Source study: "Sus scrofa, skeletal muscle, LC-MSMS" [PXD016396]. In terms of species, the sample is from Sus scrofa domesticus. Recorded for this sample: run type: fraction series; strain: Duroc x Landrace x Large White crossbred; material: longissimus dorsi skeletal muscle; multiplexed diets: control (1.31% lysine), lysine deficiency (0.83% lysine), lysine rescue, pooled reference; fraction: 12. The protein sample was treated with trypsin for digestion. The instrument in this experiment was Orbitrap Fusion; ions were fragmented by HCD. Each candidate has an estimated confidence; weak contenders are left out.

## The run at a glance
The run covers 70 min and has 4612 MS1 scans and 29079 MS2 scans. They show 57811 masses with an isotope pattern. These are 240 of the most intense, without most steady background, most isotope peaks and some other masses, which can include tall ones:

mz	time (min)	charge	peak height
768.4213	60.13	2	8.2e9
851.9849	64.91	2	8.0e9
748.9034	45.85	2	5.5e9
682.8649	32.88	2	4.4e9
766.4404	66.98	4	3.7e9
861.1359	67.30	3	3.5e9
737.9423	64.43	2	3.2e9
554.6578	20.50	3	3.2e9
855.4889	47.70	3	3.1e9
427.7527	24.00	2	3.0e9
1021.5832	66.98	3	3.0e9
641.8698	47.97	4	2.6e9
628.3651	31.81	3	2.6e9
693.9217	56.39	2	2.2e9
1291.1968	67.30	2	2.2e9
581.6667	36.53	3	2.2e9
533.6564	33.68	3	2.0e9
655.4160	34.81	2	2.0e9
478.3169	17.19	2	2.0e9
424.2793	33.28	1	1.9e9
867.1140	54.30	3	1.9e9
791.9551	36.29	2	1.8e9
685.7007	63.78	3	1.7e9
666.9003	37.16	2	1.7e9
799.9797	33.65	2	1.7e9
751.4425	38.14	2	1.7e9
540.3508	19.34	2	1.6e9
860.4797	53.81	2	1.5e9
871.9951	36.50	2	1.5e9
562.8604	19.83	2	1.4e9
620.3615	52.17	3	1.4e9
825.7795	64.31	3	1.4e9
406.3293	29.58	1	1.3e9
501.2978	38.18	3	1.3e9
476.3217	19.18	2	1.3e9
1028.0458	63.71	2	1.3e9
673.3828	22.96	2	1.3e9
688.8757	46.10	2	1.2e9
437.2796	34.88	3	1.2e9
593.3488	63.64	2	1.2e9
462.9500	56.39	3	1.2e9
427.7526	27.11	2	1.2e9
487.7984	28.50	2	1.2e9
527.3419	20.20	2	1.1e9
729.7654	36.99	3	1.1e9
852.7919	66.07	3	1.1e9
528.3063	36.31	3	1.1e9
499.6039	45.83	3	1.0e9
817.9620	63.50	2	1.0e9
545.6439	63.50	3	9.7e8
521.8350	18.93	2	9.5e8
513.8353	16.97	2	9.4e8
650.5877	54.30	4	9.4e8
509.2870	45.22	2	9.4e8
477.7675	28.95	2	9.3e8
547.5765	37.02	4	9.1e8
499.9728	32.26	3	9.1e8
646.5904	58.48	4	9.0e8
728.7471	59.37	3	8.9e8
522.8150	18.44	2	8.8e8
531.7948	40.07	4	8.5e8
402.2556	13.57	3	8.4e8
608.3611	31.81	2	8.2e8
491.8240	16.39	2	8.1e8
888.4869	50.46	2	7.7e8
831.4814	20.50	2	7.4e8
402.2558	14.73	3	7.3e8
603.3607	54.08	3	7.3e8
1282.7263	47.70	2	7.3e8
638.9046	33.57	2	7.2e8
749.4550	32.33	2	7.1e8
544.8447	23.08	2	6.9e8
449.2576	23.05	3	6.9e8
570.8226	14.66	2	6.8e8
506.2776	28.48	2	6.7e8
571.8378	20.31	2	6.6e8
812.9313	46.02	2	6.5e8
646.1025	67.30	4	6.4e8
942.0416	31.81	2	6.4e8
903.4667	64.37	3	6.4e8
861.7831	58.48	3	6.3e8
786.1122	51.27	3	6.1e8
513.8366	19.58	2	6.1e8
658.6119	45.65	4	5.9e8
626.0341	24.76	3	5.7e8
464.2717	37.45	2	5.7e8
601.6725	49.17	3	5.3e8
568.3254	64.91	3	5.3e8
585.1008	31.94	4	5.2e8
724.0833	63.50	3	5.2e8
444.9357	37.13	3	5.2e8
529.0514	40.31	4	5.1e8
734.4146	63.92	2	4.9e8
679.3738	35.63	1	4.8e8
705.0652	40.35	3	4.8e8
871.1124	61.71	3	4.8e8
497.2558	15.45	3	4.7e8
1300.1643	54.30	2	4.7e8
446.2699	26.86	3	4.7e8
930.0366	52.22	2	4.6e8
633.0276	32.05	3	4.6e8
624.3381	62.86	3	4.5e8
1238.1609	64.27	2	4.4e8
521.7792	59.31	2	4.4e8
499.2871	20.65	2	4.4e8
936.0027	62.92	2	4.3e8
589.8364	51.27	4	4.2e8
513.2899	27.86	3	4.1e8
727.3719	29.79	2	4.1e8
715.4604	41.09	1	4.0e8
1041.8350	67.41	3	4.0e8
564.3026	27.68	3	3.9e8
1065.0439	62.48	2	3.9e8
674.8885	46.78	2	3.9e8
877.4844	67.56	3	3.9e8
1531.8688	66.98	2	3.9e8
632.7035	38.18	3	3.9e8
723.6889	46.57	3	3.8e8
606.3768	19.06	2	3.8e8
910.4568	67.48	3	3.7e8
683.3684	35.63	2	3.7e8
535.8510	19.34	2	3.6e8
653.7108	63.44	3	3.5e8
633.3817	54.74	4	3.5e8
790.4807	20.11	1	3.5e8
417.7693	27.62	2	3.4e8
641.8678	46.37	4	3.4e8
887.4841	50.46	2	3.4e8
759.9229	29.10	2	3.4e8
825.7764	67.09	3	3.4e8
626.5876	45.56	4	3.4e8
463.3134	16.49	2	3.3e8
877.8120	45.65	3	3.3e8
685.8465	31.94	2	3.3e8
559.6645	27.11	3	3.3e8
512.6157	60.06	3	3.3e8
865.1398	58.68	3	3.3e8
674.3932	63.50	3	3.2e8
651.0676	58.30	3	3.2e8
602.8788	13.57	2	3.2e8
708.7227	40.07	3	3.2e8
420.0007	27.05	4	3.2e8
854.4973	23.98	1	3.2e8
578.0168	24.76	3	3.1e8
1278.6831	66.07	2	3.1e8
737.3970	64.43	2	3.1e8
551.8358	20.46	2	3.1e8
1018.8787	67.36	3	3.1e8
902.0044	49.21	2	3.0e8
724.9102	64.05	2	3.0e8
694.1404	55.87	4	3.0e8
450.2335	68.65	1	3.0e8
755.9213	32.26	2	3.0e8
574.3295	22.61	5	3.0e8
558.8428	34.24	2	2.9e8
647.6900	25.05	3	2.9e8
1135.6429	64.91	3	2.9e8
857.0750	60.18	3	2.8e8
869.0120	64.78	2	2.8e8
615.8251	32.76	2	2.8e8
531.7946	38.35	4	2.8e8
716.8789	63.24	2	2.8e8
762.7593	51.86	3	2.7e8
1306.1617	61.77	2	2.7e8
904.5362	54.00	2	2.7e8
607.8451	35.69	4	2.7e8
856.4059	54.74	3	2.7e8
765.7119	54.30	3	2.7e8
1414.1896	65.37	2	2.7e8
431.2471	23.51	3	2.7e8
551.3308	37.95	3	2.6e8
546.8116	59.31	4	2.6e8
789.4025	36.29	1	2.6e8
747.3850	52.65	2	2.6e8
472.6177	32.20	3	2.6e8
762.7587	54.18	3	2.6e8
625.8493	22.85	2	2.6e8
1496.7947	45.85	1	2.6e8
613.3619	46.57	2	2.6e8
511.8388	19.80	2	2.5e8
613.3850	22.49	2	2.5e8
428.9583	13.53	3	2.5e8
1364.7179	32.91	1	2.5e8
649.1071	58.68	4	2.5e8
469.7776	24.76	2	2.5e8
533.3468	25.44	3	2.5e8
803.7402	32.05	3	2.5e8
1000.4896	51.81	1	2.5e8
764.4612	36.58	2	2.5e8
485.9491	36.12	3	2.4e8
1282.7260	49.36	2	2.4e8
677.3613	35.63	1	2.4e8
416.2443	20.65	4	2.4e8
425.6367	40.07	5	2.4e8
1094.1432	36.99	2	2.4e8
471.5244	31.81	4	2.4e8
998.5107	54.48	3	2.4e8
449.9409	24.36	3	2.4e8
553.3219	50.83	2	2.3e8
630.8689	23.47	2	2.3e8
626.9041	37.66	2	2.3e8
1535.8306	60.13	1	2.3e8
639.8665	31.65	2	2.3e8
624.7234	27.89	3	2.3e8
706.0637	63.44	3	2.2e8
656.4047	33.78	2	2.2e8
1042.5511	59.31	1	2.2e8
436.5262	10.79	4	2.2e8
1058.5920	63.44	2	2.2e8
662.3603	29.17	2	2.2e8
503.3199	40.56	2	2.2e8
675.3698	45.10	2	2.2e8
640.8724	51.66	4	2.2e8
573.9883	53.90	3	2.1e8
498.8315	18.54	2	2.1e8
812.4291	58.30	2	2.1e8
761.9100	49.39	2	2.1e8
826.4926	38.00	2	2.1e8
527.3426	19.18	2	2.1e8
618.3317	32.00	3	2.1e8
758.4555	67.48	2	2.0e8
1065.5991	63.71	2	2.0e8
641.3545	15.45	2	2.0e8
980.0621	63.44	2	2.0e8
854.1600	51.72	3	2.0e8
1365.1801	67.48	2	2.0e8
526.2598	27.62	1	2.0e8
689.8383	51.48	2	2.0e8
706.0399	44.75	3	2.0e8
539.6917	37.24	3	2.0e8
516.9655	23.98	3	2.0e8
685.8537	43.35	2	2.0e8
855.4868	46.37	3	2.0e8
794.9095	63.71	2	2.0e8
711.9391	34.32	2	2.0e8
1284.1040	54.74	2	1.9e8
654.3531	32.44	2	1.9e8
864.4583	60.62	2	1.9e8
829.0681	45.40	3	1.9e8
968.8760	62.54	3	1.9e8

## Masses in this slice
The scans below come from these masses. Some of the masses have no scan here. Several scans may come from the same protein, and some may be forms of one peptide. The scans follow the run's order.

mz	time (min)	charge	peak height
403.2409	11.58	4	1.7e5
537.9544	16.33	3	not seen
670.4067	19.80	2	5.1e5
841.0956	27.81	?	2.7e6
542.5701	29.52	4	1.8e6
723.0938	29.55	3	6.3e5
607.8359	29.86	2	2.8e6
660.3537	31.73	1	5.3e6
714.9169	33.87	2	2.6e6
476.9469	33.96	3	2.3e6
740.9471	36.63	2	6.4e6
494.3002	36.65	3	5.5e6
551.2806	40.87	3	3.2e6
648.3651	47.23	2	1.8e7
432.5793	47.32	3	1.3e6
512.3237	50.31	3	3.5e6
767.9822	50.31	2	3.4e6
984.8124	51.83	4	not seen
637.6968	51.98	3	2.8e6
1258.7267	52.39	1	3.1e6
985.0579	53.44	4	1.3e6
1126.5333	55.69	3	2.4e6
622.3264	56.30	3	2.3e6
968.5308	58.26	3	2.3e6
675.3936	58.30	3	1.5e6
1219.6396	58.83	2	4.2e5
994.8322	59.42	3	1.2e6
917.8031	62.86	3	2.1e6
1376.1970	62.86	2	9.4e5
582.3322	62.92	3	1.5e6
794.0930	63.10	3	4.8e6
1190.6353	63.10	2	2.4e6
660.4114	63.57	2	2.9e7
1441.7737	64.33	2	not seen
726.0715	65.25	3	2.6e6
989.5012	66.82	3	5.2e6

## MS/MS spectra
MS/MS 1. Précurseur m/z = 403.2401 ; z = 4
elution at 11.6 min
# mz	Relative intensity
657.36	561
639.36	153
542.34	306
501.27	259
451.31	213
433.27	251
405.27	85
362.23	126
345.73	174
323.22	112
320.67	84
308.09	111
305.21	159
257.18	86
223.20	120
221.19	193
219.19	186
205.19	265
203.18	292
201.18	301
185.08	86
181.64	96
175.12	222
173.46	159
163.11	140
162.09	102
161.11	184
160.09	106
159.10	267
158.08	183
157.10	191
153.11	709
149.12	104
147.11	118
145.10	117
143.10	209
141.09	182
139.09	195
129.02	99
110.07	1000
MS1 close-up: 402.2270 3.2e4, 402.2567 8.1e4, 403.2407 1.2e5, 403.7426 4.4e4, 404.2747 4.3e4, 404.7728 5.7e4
Peak annotations: no assignments
Ranking: no peptide assigned

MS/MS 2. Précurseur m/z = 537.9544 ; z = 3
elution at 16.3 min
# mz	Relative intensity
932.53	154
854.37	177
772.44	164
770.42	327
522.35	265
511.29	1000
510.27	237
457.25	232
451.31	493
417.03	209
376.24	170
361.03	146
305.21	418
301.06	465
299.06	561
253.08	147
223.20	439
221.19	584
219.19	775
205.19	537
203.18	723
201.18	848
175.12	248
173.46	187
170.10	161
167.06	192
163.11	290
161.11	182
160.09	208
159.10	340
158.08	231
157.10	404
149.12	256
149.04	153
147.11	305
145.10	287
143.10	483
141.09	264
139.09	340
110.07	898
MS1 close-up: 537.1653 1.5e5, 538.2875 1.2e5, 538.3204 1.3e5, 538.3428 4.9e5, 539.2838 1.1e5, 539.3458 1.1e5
Peak annotations: immonium H 110.07 | y1 451.31 | y2 522.35 | b5 854.37
Ranking:
1. [iTRAQ8plex]-C[Carbamidomethyl]AC[Carbamidomethyl]ASHVAK[iTRAQ8plex] (prob. 0.90)
From: ADF-H domain-containing protein (A0A8D2A8M6)

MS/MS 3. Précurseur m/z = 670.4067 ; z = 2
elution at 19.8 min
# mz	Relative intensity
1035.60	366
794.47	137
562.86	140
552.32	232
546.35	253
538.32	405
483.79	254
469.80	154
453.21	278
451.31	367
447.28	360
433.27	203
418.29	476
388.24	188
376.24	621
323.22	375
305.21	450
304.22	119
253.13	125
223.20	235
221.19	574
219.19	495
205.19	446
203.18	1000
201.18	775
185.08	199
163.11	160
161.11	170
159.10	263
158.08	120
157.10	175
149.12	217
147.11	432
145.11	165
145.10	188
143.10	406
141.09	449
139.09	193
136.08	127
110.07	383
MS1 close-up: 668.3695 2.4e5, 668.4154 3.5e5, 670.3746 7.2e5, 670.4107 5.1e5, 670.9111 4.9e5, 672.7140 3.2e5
Peak annotations: tag ion 305.21 | b1 376.24 | b2 447.28 | y1 451.31 | b3 546.35 | y5 794.47
Ranking:
1. [iTRAQ8plex]-AAVGTANK[iTRAQ8plex] (prob. 0.50)
From: Vinculin (VCL, P26234), if the peptide is right

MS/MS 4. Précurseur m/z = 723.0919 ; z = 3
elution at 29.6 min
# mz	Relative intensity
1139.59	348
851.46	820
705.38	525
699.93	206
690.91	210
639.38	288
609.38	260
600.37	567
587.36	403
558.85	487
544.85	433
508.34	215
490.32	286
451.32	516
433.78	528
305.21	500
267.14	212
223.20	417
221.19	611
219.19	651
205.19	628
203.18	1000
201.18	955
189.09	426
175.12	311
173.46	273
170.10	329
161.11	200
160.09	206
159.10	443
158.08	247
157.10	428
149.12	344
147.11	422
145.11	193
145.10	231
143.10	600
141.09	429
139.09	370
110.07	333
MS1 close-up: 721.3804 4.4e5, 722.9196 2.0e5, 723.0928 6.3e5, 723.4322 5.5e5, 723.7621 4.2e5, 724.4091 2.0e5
Peak annotations: immonium H 110.07 | b2(2+) 433.78 | y1 451.32 | b3(2+) 490.32 | y2 508.34 | b4(2+) 558.85 | b5-18(2+) 600.37 | b5(2+) 609.38 | y3 639.38 | y5 851.46
Ranking:
1. [iTRAQ8plex]-K[iTRAQ8plex]EIHTVPDMGK[iTRAQ8plex] (prob. 0.99)
From: Serine/threonine-protein phosphatase 2A activator (A0A8D1GTG2)

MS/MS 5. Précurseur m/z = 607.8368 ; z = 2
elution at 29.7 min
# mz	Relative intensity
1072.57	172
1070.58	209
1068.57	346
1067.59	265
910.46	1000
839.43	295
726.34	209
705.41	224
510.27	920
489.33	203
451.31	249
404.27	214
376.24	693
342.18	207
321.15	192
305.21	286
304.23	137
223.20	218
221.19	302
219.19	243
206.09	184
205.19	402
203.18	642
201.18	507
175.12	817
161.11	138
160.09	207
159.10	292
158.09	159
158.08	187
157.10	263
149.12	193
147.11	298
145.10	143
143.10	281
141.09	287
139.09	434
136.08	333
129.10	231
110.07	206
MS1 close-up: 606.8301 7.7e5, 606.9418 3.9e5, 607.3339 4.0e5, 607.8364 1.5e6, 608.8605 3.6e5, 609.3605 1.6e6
Peak annotations: immonium Y 136.08 | y1-17 158.09 | y1 175.12 | y2-17 321.15 | b1 376.24 | b2 489.33 | y4 510.27 | b4 705.41 | y6 726.34 | y7 839.43
Ranking:
1. [iTRAQ8plex]-AITDTAYR (prob. 0.95)
From: Myosin-9 (MYH9, A0A8D1E3F8)

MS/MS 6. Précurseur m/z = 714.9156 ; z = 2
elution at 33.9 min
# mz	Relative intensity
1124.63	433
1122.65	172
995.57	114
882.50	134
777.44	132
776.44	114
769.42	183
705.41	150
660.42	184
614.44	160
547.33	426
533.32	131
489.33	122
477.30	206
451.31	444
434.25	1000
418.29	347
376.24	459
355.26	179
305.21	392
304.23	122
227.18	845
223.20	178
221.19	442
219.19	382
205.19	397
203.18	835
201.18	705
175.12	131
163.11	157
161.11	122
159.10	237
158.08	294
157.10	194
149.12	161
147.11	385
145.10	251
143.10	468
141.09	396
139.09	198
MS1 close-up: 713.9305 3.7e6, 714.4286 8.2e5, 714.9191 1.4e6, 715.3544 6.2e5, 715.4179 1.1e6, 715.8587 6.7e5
Peak annotations: b1 434.25 | y1 451.31 | b2 547.33 | b3 660.42 | y4 769.42 | y5 882.50 | y6 995.57
Ranking:
1. [iTRAQ8plex]-EILGTC[Carbamidomethyl]K[iTRAQ8plex] (prob. 0.95)
From: Vinculin (VCL, P26234)

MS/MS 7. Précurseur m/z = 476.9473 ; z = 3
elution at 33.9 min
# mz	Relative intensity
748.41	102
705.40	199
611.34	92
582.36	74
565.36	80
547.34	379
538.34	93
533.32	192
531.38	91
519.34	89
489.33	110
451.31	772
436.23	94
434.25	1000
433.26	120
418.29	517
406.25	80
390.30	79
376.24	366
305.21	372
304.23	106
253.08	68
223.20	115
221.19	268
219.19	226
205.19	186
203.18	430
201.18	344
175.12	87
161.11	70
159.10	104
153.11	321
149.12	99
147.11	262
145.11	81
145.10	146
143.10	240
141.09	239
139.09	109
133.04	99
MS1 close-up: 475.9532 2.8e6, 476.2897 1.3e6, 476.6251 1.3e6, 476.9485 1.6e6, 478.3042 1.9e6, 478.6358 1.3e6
Same neutral mass as scan 6, in a different charge state and at about the same time. Shared peaks include scan 6's b1, b2 and y1.
Peak annotations: immonium C(cam) 133.04 | a1 406.25 | b1 434.25 | y1 451.31 | a2 519.34 | b2 547.34 | y2 611.34
Ranking:
1. [iTRAQ8plex]-EILGTC[Carbamidomethyl]K[iTRAQ8plex] (prob. 0.90)
From: Vinculin (VCL, P26234)

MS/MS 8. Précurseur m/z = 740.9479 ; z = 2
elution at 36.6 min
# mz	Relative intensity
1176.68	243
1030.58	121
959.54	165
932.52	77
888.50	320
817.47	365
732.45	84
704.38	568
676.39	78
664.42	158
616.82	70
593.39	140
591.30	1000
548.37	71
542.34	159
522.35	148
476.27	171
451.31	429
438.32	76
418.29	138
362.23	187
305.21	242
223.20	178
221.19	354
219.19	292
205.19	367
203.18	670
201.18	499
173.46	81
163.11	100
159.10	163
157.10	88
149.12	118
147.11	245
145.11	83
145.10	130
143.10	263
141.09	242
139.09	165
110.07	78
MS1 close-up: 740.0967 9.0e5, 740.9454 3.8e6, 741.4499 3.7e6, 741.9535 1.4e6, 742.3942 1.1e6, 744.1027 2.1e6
Peak annotations: b1 362.23 | y1 451.31 | b2 476.27 | y2 522.35 | b3 591.30 | y3 593.39 | y4 664.42 | a4 676.39 | b4 704.38 | b5 817.47 | b6 888.50 | b7 959.54 | b8 1030.58
Ranking:
1. [iTRAQ8plex]-GNDIIAAAK[iTRAQ8plex] (prob. 0.99)
From: Vinculin (VCL, P26234)

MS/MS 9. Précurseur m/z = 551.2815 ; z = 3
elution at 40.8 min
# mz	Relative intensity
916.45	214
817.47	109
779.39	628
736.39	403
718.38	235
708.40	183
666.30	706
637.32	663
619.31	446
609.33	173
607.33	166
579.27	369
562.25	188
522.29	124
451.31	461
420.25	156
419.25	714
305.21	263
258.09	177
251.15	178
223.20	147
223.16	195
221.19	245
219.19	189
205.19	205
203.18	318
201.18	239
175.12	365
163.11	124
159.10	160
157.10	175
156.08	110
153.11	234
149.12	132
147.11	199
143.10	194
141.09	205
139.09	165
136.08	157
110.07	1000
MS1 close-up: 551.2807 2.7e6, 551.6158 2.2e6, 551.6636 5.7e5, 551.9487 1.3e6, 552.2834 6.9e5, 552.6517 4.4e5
Peak annotations: immonium H 110.07 | y1 175.12 | HL-28 internal 223.16 | HL internal 251.15 | PC[Carbamidomethyl] internal 258.09 | b1 419.25 | y4-17 562.25 | y4 579.27 | a3 609.33 | b3-18 619.31 | b3 637.32 | y5 666.30 | b4-18 718.38 | b4 736.39 | y6 779.39 | y7 916.45
Ranking:
1. [iTRAQ8plex]-NMSVHLSPC[Carbamidomethyl]FR (prob. 0.99)
From: Small ribosomal subunit protein uS17 (RPS11, A0A8D0LHS2)

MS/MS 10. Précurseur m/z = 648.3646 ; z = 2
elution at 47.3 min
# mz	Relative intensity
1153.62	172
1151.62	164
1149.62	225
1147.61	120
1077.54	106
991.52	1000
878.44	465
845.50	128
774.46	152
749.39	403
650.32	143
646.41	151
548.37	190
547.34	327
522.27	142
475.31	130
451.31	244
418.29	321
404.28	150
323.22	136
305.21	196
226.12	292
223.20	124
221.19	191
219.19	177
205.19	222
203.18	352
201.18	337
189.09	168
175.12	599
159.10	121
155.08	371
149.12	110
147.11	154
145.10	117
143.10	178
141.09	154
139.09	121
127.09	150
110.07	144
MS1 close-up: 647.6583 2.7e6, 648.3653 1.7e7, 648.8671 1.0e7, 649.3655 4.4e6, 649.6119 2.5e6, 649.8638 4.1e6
Peak annotations: y1 175.12 | b1 418.29 | y4 522.27 | b2 547.34 | b3 646.41 | y5 650.32 | y6 749.39 | b4 774.46 | b5 845.50 | y7 878.44
Ranking:
1. [iTRAQ8plex]-LEVQAFER (prob. 0.99)
From: Calsequestrin (A0A8D0UHZ0)

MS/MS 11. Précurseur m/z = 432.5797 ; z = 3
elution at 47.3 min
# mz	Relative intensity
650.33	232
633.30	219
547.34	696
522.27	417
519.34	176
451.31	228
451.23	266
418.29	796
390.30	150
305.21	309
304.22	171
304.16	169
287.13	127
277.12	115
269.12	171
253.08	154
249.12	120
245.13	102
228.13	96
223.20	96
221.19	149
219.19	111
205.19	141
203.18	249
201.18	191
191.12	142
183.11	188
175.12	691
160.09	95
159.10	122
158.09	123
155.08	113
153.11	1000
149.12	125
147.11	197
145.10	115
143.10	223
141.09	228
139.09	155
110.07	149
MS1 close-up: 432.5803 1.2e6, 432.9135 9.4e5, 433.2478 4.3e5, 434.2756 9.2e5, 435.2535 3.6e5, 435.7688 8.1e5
Same neutral mass as scan 10, in a different charge state and at about the same time. The peaks in common include scan 10's b1, b2, y1, y4 and y5.
Peak annotations: y1-17 158.09 | y1 175.12 | VQ internal 228.13 | FE-28 internal 249.12 | FE internal 277.12 | y2-17 287.13 | y2 304.16 | a1 390.30 | b1 418.29 | y3 451.23 | a2 519.34 | y4 522.27 | b2 547.34 | y5-17 633.30 | y5 650.33
Ranking:
1. [iTRAQ8plex]-LEVQAFER (prob. 0.99)
From: Calsequestrin (A0A8D0UHZ0)

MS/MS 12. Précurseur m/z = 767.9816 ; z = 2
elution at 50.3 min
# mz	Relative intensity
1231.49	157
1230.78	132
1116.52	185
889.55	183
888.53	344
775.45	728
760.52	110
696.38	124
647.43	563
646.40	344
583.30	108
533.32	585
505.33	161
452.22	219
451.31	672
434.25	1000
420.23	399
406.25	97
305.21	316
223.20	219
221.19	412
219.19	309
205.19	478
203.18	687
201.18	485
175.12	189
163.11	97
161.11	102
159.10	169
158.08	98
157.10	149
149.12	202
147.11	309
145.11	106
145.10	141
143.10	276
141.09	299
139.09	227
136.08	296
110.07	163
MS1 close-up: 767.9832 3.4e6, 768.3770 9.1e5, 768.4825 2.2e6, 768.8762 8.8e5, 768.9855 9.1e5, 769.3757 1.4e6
Peak annotations: a1 406.25 | b1 434.25 | y1 451.31 | a2 505.33 | b2 533.32 | b3 646.40 | y3 647.43 | y4 760.52 | b4 775.45 | b5 888.53
Ranking:
1. [iTRAQ8plex]-EVIELPVK[iTRAQ8plex] (prob. 0.99)
From: 26S proteasome regulatory subunit 8 (PSMC5, P62197)

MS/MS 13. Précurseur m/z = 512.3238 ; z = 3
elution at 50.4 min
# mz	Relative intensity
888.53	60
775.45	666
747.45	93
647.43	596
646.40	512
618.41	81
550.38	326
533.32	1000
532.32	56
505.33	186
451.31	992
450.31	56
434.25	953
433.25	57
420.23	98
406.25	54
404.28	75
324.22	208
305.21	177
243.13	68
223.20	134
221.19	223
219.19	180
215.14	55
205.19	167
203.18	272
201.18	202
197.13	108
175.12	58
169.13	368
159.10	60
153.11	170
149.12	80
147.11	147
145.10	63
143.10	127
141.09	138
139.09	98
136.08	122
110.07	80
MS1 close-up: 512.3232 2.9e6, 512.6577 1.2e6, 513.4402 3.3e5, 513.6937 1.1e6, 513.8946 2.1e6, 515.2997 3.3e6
The same neutral mass as scan 12, at another charge and at about the same time. Recurring here: scan 12's b1, b2, b3, b4, b5, y1 and y3.
Peak annotations: PV-28 internal 169.13 | PV internal 197.13 | IE internal 243.13 | y3(2+) 324.22 | a1 406.25 | b1 434.25 | y1 451.31 | a2 505.33 | b2 533.32 | y2 550.38 | a3 618.41 | b3 646.40 | y3 647.43 | a4 747.45 | b4 775.45 | b5 888.53
Ranking:
1. [iTRAQ8plex]-EVIELPVK[iTRAQ8plex] (prob. 0.99)
From: 26S proteasome regulatory subunit 8 (PSMC5, P62197)

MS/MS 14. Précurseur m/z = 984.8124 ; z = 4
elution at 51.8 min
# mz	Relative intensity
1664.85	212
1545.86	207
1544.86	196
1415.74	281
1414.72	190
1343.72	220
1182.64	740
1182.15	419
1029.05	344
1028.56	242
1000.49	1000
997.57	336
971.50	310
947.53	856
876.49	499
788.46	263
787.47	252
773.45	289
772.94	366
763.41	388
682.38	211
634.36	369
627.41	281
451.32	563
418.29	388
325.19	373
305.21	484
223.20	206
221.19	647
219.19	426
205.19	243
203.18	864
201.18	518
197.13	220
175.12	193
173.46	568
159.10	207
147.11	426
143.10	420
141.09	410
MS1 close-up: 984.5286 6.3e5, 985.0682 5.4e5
Peak annotations: b1 418.29 | y1 451.32 | PPK[iTRAQ8plex] internal 627.41 | b3 634.36 | b4 763.41 | y11(2+) 772.94 | b9(2+) 787.47 | y4-18 788.46 | b5 876.49 | b6 947.53 | y15-17(2+) 971.50 | y16(2+) 1028.56 | y16(2+) iso1 1029.05 | y19(2+) 1182.15 | y19(2+) iso1 1182.64 | y11 1544.86 | y11 iso1 1545.86
Ranking:
1. [iTRAQ8plex]-LTDELAPPK[iTRAQ8plex]PPLPEGEVPPPRPPPPEEK[iTRAQ8plex] (prob. 0.90)
From: Vinculin (VCL, P26234)

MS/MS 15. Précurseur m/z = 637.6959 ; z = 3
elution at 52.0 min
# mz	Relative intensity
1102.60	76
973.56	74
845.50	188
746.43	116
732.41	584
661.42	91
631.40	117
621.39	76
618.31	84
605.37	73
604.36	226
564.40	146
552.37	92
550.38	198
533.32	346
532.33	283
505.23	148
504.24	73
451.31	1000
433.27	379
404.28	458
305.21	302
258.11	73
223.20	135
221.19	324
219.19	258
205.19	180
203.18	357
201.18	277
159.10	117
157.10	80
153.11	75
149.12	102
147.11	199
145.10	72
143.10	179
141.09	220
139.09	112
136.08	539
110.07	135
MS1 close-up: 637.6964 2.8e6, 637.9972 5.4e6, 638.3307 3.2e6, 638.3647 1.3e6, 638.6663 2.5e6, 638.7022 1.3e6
Peak annotations: b1 404.28 | y1 451.31 | b2 533.32 | y2 550.38 | b3 604.36 | y3-17 661.42 | b4 732.41 | b5 845.50 | b6 973.56 | b7 1102.60
Ranking:
1. [iTRAQ8plex]-VEAQLQEMQVK[iTRAQ8plex] (prob. 0.99)
From: Myosin-9 (MYH9, A0A8D1E3F8)

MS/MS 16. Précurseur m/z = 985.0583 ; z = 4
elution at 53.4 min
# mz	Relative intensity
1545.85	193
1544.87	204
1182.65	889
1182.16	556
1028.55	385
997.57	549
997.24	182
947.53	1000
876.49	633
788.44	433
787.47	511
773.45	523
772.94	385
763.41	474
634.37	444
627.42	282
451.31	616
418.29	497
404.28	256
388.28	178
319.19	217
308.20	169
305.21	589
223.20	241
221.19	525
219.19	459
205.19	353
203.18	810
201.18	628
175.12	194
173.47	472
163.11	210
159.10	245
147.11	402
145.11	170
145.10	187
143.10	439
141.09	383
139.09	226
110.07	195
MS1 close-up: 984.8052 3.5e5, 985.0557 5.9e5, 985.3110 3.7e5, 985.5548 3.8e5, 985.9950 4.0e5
Peak annotations: PPL internal 308.20 | b1 418.29 | y1 451.31 | PPK[iTRAQ8plex] internal 627.42 | b3 634.37 | b4 763.41 | y11(2+) 772.94 | y11(2+) iso1 773.45 | b9(2+) 787.47 | y19(3+) 788.44 | b5 876.49 | b6 947.53 | y22(3+) 997.24 | y22(3+) iso1 997.57 | y16(2+) 1028.55 | y19(2+) 1182.16 | y11 1544.87
Ranking:
1. [iTRAQ8plex]-LTDELAPPK[iTRAQ8plex]PPLPEGEVPPPRPPPPEEK[iTRAQ8plex] selected as M+1 (prob. 0.90)
From: Vinculin (VCL, P26234)

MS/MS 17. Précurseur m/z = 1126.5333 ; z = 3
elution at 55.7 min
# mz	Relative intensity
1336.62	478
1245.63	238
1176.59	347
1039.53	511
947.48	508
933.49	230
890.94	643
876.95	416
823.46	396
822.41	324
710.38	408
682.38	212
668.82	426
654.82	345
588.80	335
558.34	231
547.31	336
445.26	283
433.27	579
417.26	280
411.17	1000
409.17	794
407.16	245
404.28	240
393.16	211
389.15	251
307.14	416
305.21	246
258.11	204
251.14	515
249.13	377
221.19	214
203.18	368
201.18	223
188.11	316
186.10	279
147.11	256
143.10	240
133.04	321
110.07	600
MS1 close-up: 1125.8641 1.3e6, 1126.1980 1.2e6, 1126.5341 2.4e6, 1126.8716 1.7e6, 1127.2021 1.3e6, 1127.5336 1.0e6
Peak annotations: no assignments
Ranking: unknown

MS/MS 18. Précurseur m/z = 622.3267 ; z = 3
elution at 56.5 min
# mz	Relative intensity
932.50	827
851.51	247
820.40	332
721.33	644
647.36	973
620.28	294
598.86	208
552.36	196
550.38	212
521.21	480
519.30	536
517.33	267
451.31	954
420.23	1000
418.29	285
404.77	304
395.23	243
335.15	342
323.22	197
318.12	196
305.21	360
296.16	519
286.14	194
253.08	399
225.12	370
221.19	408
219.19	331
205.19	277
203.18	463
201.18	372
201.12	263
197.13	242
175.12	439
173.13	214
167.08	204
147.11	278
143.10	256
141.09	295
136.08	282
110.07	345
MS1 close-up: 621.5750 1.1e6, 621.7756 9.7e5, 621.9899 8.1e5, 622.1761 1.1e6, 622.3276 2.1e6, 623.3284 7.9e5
Peak annotations: y1 175.12 | IGD internal 286.14 | y2-17 318.12 | y2 335.15 | b1 420.23 | b2 519.30 | y4 521.21 | y5 620.28 | b3 647.36 | y6 721.33 | y7 820.40 | b6 932.50
Ranking:
1. [iTRAQ8plex]-DVQIGDIVTVGEC[Carbamidomethyl]R (prob. 0.99)
From: Small ribosomal subunit protein uS17 (RPS11, A0A8D0LHS2)

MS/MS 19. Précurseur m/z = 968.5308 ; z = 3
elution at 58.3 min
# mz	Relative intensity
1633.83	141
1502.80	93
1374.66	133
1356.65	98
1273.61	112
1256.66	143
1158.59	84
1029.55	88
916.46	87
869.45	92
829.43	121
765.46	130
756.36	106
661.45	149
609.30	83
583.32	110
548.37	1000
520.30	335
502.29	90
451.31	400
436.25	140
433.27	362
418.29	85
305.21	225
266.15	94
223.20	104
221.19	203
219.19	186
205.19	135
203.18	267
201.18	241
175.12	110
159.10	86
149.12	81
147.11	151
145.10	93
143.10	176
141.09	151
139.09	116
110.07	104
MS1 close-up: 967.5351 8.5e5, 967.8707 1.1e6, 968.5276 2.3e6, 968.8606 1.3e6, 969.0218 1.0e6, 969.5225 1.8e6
Peak annotations: PPA internal 266.15 | b1 433.27 | y1 451.31 | b2-18 502.29 | b2 520.30 | y2 548.37 | PPATQN internal 609.30 | y3 661.45 | y11(2+) 765.46 | b5 829.43 | b6 916.46 | b7 1029.55 | b8 1158.59 | b9 1273.61 | b10-18 1356.65 | b10 1374.66
Ranking:
1. [iTRAQ8plex]-QSPPDSLEDTPPATQNFIIPK[iTRAQ8plex] (prob. 0.90)
From: Serine/threonine-protein phosphatase 2A activator (A0A8D1GTG2)

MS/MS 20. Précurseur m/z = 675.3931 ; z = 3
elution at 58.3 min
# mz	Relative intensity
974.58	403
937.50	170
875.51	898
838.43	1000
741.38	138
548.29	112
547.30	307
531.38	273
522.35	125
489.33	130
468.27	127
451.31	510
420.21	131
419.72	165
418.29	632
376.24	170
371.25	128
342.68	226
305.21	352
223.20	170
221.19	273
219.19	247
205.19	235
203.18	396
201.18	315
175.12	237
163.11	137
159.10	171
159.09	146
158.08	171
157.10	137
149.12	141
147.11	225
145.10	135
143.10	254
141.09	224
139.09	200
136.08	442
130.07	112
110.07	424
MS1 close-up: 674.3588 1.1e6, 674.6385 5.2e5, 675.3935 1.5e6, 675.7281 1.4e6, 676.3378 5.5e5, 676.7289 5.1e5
Peak annotations: immonium H 110.07 | y1 175.12 | y6(2+) 342.68 | b1 418.29 | y8(2+) 419.72 | b2 531.38 | y5 547.30 | y7 741.38 | y8 838.43 | b6 875.51 | y9 937.50 | b7 974.58
Ranking:
1. [iTRAQ8plex]-ILGTADVIVPGHGAPFR (prob. 0.99)
From: Metallo-beta-lactamase domain-containing protein 1 (MBLAC1, A0A0B8RSM0)

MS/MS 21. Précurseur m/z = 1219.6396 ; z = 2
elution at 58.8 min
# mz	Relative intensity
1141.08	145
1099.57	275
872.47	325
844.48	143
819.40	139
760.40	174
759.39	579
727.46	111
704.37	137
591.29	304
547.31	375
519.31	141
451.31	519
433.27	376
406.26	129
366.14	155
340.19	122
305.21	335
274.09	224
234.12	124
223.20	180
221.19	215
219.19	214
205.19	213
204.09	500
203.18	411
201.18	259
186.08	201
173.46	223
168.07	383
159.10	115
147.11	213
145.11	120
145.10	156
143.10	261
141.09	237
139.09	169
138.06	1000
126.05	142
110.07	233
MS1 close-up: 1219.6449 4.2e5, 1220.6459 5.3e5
Peak annotations: tag ion 305.21 | b1 433.27 | y1 451.31 | a2 519.31 | b2 547.31 | y3 727.46 | b4 759.39 | a5 844.48 | b5 872.47 | y6 1099.57
Ranking:
1. [iTRAQ8plex]-QNPDIPQLEPC[Carbamidomethyl]DYLK[iTRAQ8plex] (prob. 0.99)
From: Peroxisomal bifunctional enzyme (EHHADH, A0A8D1PFI4)

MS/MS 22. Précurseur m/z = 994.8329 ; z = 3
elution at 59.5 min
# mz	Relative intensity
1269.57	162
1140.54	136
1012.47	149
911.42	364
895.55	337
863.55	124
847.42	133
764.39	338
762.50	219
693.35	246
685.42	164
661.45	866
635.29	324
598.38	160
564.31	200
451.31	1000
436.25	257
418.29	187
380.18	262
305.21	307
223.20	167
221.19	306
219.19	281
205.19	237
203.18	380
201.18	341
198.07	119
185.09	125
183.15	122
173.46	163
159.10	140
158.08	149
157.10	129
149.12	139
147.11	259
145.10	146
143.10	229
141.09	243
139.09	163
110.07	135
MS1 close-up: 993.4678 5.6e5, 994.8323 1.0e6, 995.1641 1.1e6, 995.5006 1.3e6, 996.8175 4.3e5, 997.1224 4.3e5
Peak annotations: b1 436.25 | y1 451.31 | b2 564.31 | y3 661.45 | b3 693.35 | y4 762.50 | b4 764.39 | b5-64 847.42 | y5 863.55 | b5 911.42 | b6 1012.47 | b7 1140.54 | b8 1269.57
Ranking:
1. [iTRAQ8plex]-MQEAM[Oxidation]TQEVSDVFSDTTTPIK[iTRAQ8plex] (prob. 0.99)
From: Vinculin (VCL, P26234)

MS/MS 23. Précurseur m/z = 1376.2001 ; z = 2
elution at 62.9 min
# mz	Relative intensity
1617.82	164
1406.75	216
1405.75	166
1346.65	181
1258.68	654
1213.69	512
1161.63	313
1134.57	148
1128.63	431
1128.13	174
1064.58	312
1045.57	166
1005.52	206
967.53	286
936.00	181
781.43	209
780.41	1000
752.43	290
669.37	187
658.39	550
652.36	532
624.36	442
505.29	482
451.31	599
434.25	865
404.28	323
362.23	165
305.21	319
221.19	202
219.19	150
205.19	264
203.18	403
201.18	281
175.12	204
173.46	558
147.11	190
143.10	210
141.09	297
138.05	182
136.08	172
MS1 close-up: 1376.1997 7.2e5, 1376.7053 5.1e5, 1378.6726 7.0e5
Peak annotations: y1 175.12 | b1 434.25 | b2 505.29 | a3 624.36 | b3 652.36 | y5 658.39 | a4 752.43 | b4 780.41 | y8 967.53 | b6 1005.52 | y9 1064.58 | b7 1134.57 | y10 1161.63 | y11 1258.68 | b9 1346.65 | y12 1405.75 | y12 iso1 1406.75 | y14 1617.82
Ranking:
1. [iTRAQ8plex]-EAFQPQEPDFPPPPPDLEQLR (prob. 0.99)
From: Vinculin (VCL, P26234)

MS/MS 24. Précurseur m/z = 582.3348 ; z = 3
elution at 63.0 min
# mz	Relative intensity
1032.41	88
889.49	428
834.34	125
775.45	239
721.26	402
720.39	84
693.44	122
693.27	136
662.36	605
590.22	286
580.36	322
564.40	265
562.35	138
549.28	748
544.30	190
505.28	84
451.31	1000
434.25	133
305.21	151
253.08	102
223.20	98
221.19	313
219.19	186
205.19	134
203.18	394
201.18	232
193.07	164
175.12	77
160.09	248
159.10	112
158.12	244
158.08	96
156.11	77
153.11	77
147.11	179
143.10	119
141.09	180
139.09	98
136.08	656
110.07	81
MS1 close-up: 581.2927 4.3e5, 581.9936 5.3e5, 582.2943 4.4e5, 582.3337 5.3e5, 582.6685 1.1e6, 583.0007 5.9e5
Peak annotations: immonium Y 136.08 | b1 434.25 | y1 451.31 | b2 549.28 | y2-18 562.35 | y2 580.36 | b3 662.36 | y3 693.44 | b4 775.45 | b5 889.49
Ranking:
1. [iTRAQ8plex]-EDILNYLEK[iTRAQ8plex] (prob. 0.99)
From: Dihydrolipoamide acetyltransferase component of pyruvate dehydrogenase complex (DBT, A0A5G2QFH7)

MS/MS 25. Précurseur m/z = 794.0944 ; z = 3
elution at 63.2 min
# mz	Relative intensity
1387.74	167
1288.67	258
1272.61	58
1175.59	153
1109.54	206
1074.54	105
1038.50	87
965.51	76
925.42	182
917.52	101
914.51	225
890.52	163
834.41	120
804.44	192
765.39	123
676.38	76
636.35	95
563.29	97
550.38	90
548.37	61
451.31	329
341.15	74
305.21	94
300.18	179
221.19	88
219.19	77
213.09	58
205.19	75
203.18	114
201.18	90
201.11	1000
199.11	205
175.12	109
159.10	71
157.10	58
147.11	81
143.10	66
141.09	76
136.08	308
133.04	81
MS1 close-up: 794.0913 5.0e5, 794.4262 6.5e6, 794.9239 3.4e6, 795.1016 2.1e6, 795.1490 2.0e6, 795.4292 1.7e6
Peak annotations: immonium Y 136.08 | y1 175.12 | b2 563.29 | b3 676.38 | b4 804.44 | b5 917.52 | y9 965.51
Ranking:
1. [iTRAQ8plex]-EELQLLQEQGSYVGEVVR (prob. 0.90)
From: 26S proteasome regulatory subunit 8 (PSMC5, P62197)

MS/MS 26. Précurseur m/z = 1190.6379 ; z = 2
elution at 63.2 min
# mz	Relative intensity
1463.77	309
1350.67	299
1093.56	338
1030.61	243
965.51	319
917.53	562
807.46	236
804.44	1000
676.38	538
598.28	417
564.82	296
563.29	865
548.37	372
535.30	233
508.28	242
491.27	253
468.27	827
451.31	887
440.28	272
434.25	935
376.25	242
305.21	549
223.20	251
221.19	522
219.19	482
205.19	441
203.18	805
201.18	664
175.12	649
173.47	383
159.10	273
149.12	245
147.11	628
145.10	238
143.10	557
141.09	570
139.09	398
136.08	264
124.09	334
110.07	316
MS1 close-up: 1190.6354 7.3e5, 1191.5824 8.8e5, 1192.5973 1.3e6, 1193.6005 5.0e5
Same neutral mass as scan 25, at another charge and at about the same time. Recurring here: that scan's b2, b3, b4, b5, y1 and y9.
Peak annotations: immonium Y 136.08 | y1 175.12 | b1 434.25 | a2 535.30 | b2 563.29 | b3 676.38 | b4 804.44 | b5 917.53 | y9 965.51 | b6 1030.61 | y10 1093.56 | y12 1350.67 | y13 1463.77
Ranking:
1. [iTRAQ8plex]-EELQLLQEQGSYVGEVVR (prob. 0.99)
From: 26S proteasome regulatory subunit 8 (PSMC5, P62197)

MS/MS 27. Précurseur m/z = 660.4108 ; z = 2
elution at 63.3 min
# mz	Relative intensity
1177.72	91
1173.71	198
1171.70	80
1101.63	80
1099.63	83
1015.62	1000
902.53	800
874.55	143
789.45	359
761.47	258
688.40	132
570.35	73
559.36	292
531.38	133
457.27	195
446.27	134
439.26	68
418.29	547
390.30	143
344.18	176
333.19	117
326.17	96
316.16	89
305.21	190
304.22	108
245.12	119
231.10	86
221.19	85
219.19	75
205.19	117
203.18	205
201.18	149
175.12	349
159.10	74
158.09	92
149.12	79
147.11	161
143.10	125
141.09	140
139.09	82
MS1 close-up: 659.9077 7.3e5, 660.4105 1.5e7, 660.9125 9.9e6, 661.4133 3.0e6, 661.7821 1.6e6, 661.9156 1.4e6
Peak annotations: y1-17 158.09 | y1 175.12 | TE internal 231.10 | y2-17 245.12 | y3-17 316.16 | LTE-18 internal 326.17 | y3 333.19 | LTE internal 344.18 | y4 446.27 | LTEI internal 457.27 | b2 531.38 | y5 559.36 | y6 688.40 | b4 761.47 | y7 789.45 | b5 874.55 | y8 902.53
Ranking:
1. [iTRAQ8plex]-ILTEIIASR (prob. 0.99)
From: Annexin (A0A8D0ZKN2)

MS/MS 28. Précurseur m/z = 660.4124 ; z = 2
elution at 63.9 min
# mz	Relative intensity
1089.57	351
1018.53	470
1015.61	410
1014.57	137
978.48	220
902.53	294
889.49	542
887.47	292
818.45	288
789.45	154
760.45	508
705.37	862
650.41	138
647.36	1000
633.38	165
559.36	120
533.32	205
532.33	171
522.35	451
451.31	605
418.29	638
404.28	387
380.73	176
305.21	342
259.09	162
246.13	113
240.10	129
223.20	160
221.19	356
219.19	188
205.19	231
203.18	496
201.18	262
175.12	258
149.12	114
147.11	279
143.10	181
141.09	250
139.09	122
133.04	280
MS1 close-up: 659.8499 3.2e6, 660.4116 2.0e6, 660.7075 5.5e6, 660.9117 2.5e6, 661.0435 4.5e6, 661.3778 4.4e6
The same precursor as scan 27. Shared peaks include that scan's y1, y5, y7 and y8.
Peak annotations: y1 175.12 | y5 559.36 | y7 789.45 | y8 902.53
Ranking:
1. [iTRAQ8plex]-ILTEIIASR (prob. 0.90)
From: Annexin (A0A8D0ZKN2)

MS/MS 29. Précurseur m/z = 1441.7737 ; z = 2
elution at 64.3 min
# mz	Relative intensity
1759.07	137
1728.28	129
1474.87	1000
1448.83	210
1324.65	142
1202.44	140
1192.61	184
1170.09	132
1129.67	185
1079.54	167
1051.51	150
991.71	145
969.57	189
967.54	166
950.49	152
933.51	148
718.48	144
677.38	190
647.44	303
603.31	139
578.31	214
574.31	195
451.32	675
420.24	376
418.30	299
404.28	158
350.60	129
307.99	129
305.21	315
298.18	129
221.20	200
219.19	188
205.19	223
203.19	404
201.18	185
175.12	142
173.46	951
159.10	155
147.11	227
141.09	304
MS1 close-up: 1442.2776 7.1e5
Peak annotations: b1 420.24 | y1 451.32 | b3 578.31 | y3 647.44 | b4 677.38 | y4 718.48 | b6 950.49 | b7 1079.54 | y8 1129.67 | b8 1192.61
Ranking:
1. [iTRAQ8plex]-DGTVLC[Carbamidomethyl]ELIN[Deamidated]GLYPEGQAPVK[iTRAQ8plex] (prob. 0.60)
2. [iTRAQ8plex]-DGTVLC[Carbamidomethyl]ELINGLYPEGQAPVK[iTRAQ8plex] selected as M+1 (prob. 0.30)
From: Transgelin (TAGLN2, A0A4X1VW58)

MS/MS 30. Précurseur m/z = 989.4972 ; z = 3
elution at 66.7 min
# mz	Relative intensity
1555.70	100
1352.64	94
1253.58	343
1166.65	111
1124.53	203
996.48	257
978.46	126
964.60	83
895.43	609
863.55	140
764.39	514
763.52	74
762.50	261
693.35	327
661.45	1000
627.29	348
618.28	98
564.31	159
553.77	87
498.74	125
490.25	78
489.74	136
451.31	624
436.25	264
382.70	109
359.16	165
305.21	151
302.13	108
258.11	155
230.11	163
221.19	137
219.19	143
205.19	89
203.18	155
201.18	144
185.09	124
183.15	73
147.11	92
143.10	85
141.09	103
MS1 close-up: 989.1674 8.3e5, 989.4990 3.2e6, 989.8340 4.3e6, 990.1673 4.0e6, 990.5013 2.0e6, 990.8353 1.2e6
Compared with scan 22, the neutral mass is about 16.01 Da lighter. The peaks in common include scan 22's b1, b2, b3, b4, y1, y3, y4 and y5. Shifted by that mass: scan 22's b5 to 895.43, b6 to 996.48, b7 to 1124.53, b8 to 1253.58.
Peak annotations: TQ internal 230.11 | QE internal 258.11 | VSD internal 302.13 | TQE internal 359.16 | b1 436.25 | y1 451.31 | b2 564.31 | y3 661.45 | b3 693.35 | y4 762.50 | b4 764.39 | y5 863.55 | b5 895.43 | y6 964.60 | b6-18 978.46 | b6 996.48 | b7 1124.53 | y8 1166.65 | b8 1253.58 | b9 1352.64
Ranking:
1. [iTRAQ8plex]-MQEAMTQEVSDVFSDTTTPIK[iTRAQ8plex] (prob. 0.99)
From: Vinculin (VCL, P26234)

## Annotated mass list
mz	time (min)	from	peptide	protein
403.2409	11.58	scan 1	no label	-
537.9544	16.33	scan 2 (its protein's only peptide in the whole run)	[iTRAQ8plex]-C[Carbamidomethyl]AC[Carbamidomethyl]ASHVAK[iTRAQ8plex]	ADF-H domain-containing protein (A0A8D2A8M6) (rests on one peptide)
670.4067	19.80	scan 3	[iTRAQ8plex]-AAVGTANK[iTRAQ8plex] (only a guess)	VCL, if the peptide is right
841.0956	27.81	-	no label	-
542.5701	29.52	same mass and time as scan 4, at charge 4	[iTRAQ8plex]-K[iTRAQ8plex]EIHTVPDMGK[iTRAQ8plex]	Serine/threonine-protein phosphatase 2A activator (A0A8D1GTG2)
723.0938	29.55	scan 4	[iTRAQ8plex]-K[iTRAQ8plex]EIHTVPDMGK[iTRAQ8plex]	Serine/threonine-protein phosphatase 2A activator (A0A8D1GTG2)
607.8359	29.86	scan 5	[iTRAQ8plex]-AITDTAYR	MYH9
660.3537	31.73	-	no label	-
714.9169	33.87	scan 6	[iTRAQ8plex]-EILGTC[Carbamidomethyl]K[iTRAQ8plex]	VCL
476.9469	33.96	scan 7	[iTRAQ8plex]-EILGTC[Carbamidomethyl]K[iTRAQ8plex]	VCL
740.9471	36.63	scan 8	[iTRAQ8plex]-GNDIIAAAK[iTRAQ8plex]	VCL
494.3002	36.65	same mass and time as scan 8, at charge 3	[iTRAQ8plex]-GNDIIAAAK[iTRAQ8plex]	VCL
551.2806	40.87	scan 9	[iTRAQ8plex]-NMSVHLSPC[Carbamidomethyl]FR	RPS11
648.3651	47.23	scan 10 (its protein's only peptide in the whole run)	[iTRAQ8plex]-LEVQAFER	Calsequestrin (A0A8D0UHZ0) (rests on one peptide)
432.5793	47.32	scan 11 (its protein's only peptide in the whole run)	[iTRAQ8plex]-LEVQAFER	Calsequestrin (A0A8D0UHZ0) (rests on one peptide)
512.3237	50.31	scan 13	[iTRAQ8plex]-EVIELPVK[iTRAQ8plex]	PSMC5
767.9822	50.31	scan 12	[iTRAQ8plex]-EVIELPVK[iTRAQ8plex]	PSMC5
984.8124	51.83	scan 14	[iTRAQ8plex]-LTDELAPPK[iTRAQ8plex]PPLPEGEVPPPRPPPPEEK[iTRAQ8plex]	VCL
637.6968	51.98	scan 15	[iTRAQ8plex]-VEAQLQEMQVK[iTRAQ8plex]	MYH9
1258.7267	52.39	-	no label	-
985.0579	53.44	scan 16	[iTRAQ8plex]-LTDELAPPK[iTRAQ8plex]PPLPEGEVPPPRPPPPEEK[iTRAQ8plex] selected as M+1	VCL
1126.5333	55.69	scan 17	no label	-
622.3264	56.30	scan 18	[iTRAQ8plex]-DVQIGDIVTVGEC[Carbamidomethyl]R	RPS11
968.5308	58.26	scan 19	[iTRAQ8plex]-QSPPDSLEDTPPATQNFIIPK[iTRAQ8plex]	Serine/threonine-protein phosphatase 2A activator (A0A8D1GTG2)
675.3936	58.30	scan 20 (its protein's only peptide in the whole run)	[iTRAQ8plex]-ILGTADVIVPGHGAPFR	MBLAC1 (rests on one peptide)
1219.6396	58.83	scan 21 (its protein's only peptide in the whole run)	[iTRAQ8plex]-QNPDIPQLEPC[Carbamidomethyl]DYLK[iTRAQ8plex]	EHHADH (rests on one peptide)
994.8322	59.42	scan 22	[iTRAQ8plex]-MQEAM[Oxidation]TQEVSDVFSDTTTPIK[iTRAQ8plex]	VCL
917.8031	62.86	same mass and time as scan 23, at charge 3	[iTRAQ8plex]-EAFQPQEPDFPPPPPDLEQLR	VCL
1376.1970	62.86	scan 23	[iTRAQ8plex]-EAFQPQEPDFPPPPPDLEQLR	VCL
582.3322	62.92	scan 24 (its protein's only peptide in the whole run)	[iTRAQ8plex]-EDILNYLEK[iTRAQ8plex]	DBT (rests on one peptide)
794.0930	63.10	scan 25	[iTRAQ8plex]-EELQLLQEQGSYVGEVVR	PSMC5
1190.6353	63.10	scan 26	[iTRAQ8plex]-EELQLLQEQGSYVGEVVR	PSMC5
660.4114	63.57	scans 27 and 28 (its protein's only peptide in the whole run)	[iTRAQ8plex]-ILTEIIASR	Annexin (A0A8D0ZKN2) (rests on one peptide)
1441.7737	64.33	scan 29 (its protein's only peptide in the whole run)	[iTRAQ8plex]-DGTVLC[Carbamidomethyl]ELIN[Deamidated]GLYPEGQAPVK[iTRAQ8plex] (uncertain)	TAGLN2 (rests on one peptide)
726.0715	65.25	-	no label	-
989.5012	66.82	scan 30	[iTRAQ8plex]-MQEAMTQEVSDVFSDTTTPIK[iTRAQ8plex]	VCL

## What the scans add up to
- Scans 4 and 19: 2 peptides of Serine/threonine-protein phosphatase 2A activator (A0A8D1GTG2). These scans cover residues 55-86 of its 409 residues.
- Scans 5 and 15: 2 peptides of Myosin-9 (MYH9, A0A8D1E3F8). These scans cover residues 152-159 and 1341-1351 of its 2051 residues.
- Scans 6, 7, 8, 14, 16, 22, 23 and 30: 5 peptides of Vinculin (VCL, P26234). These scans cover residues 321-327, 588-608, 834-882 and 985-993 of its 1135 residues. Scan 3 may belong here too.
- Scans 9 and 18: 2 peptides of Small ribosomal subunit protein uS17 (RPS11, A0A8D0LHS2). These scans cover residues 117-141 of its 167 residues.
- Scans 12, 13, 25 and 26: 2 peptides of 26S proteasome regulatory subunit 8 (PSMC5, P62197). These scans cover residues 61-78 and 163-170 of its 406 residues.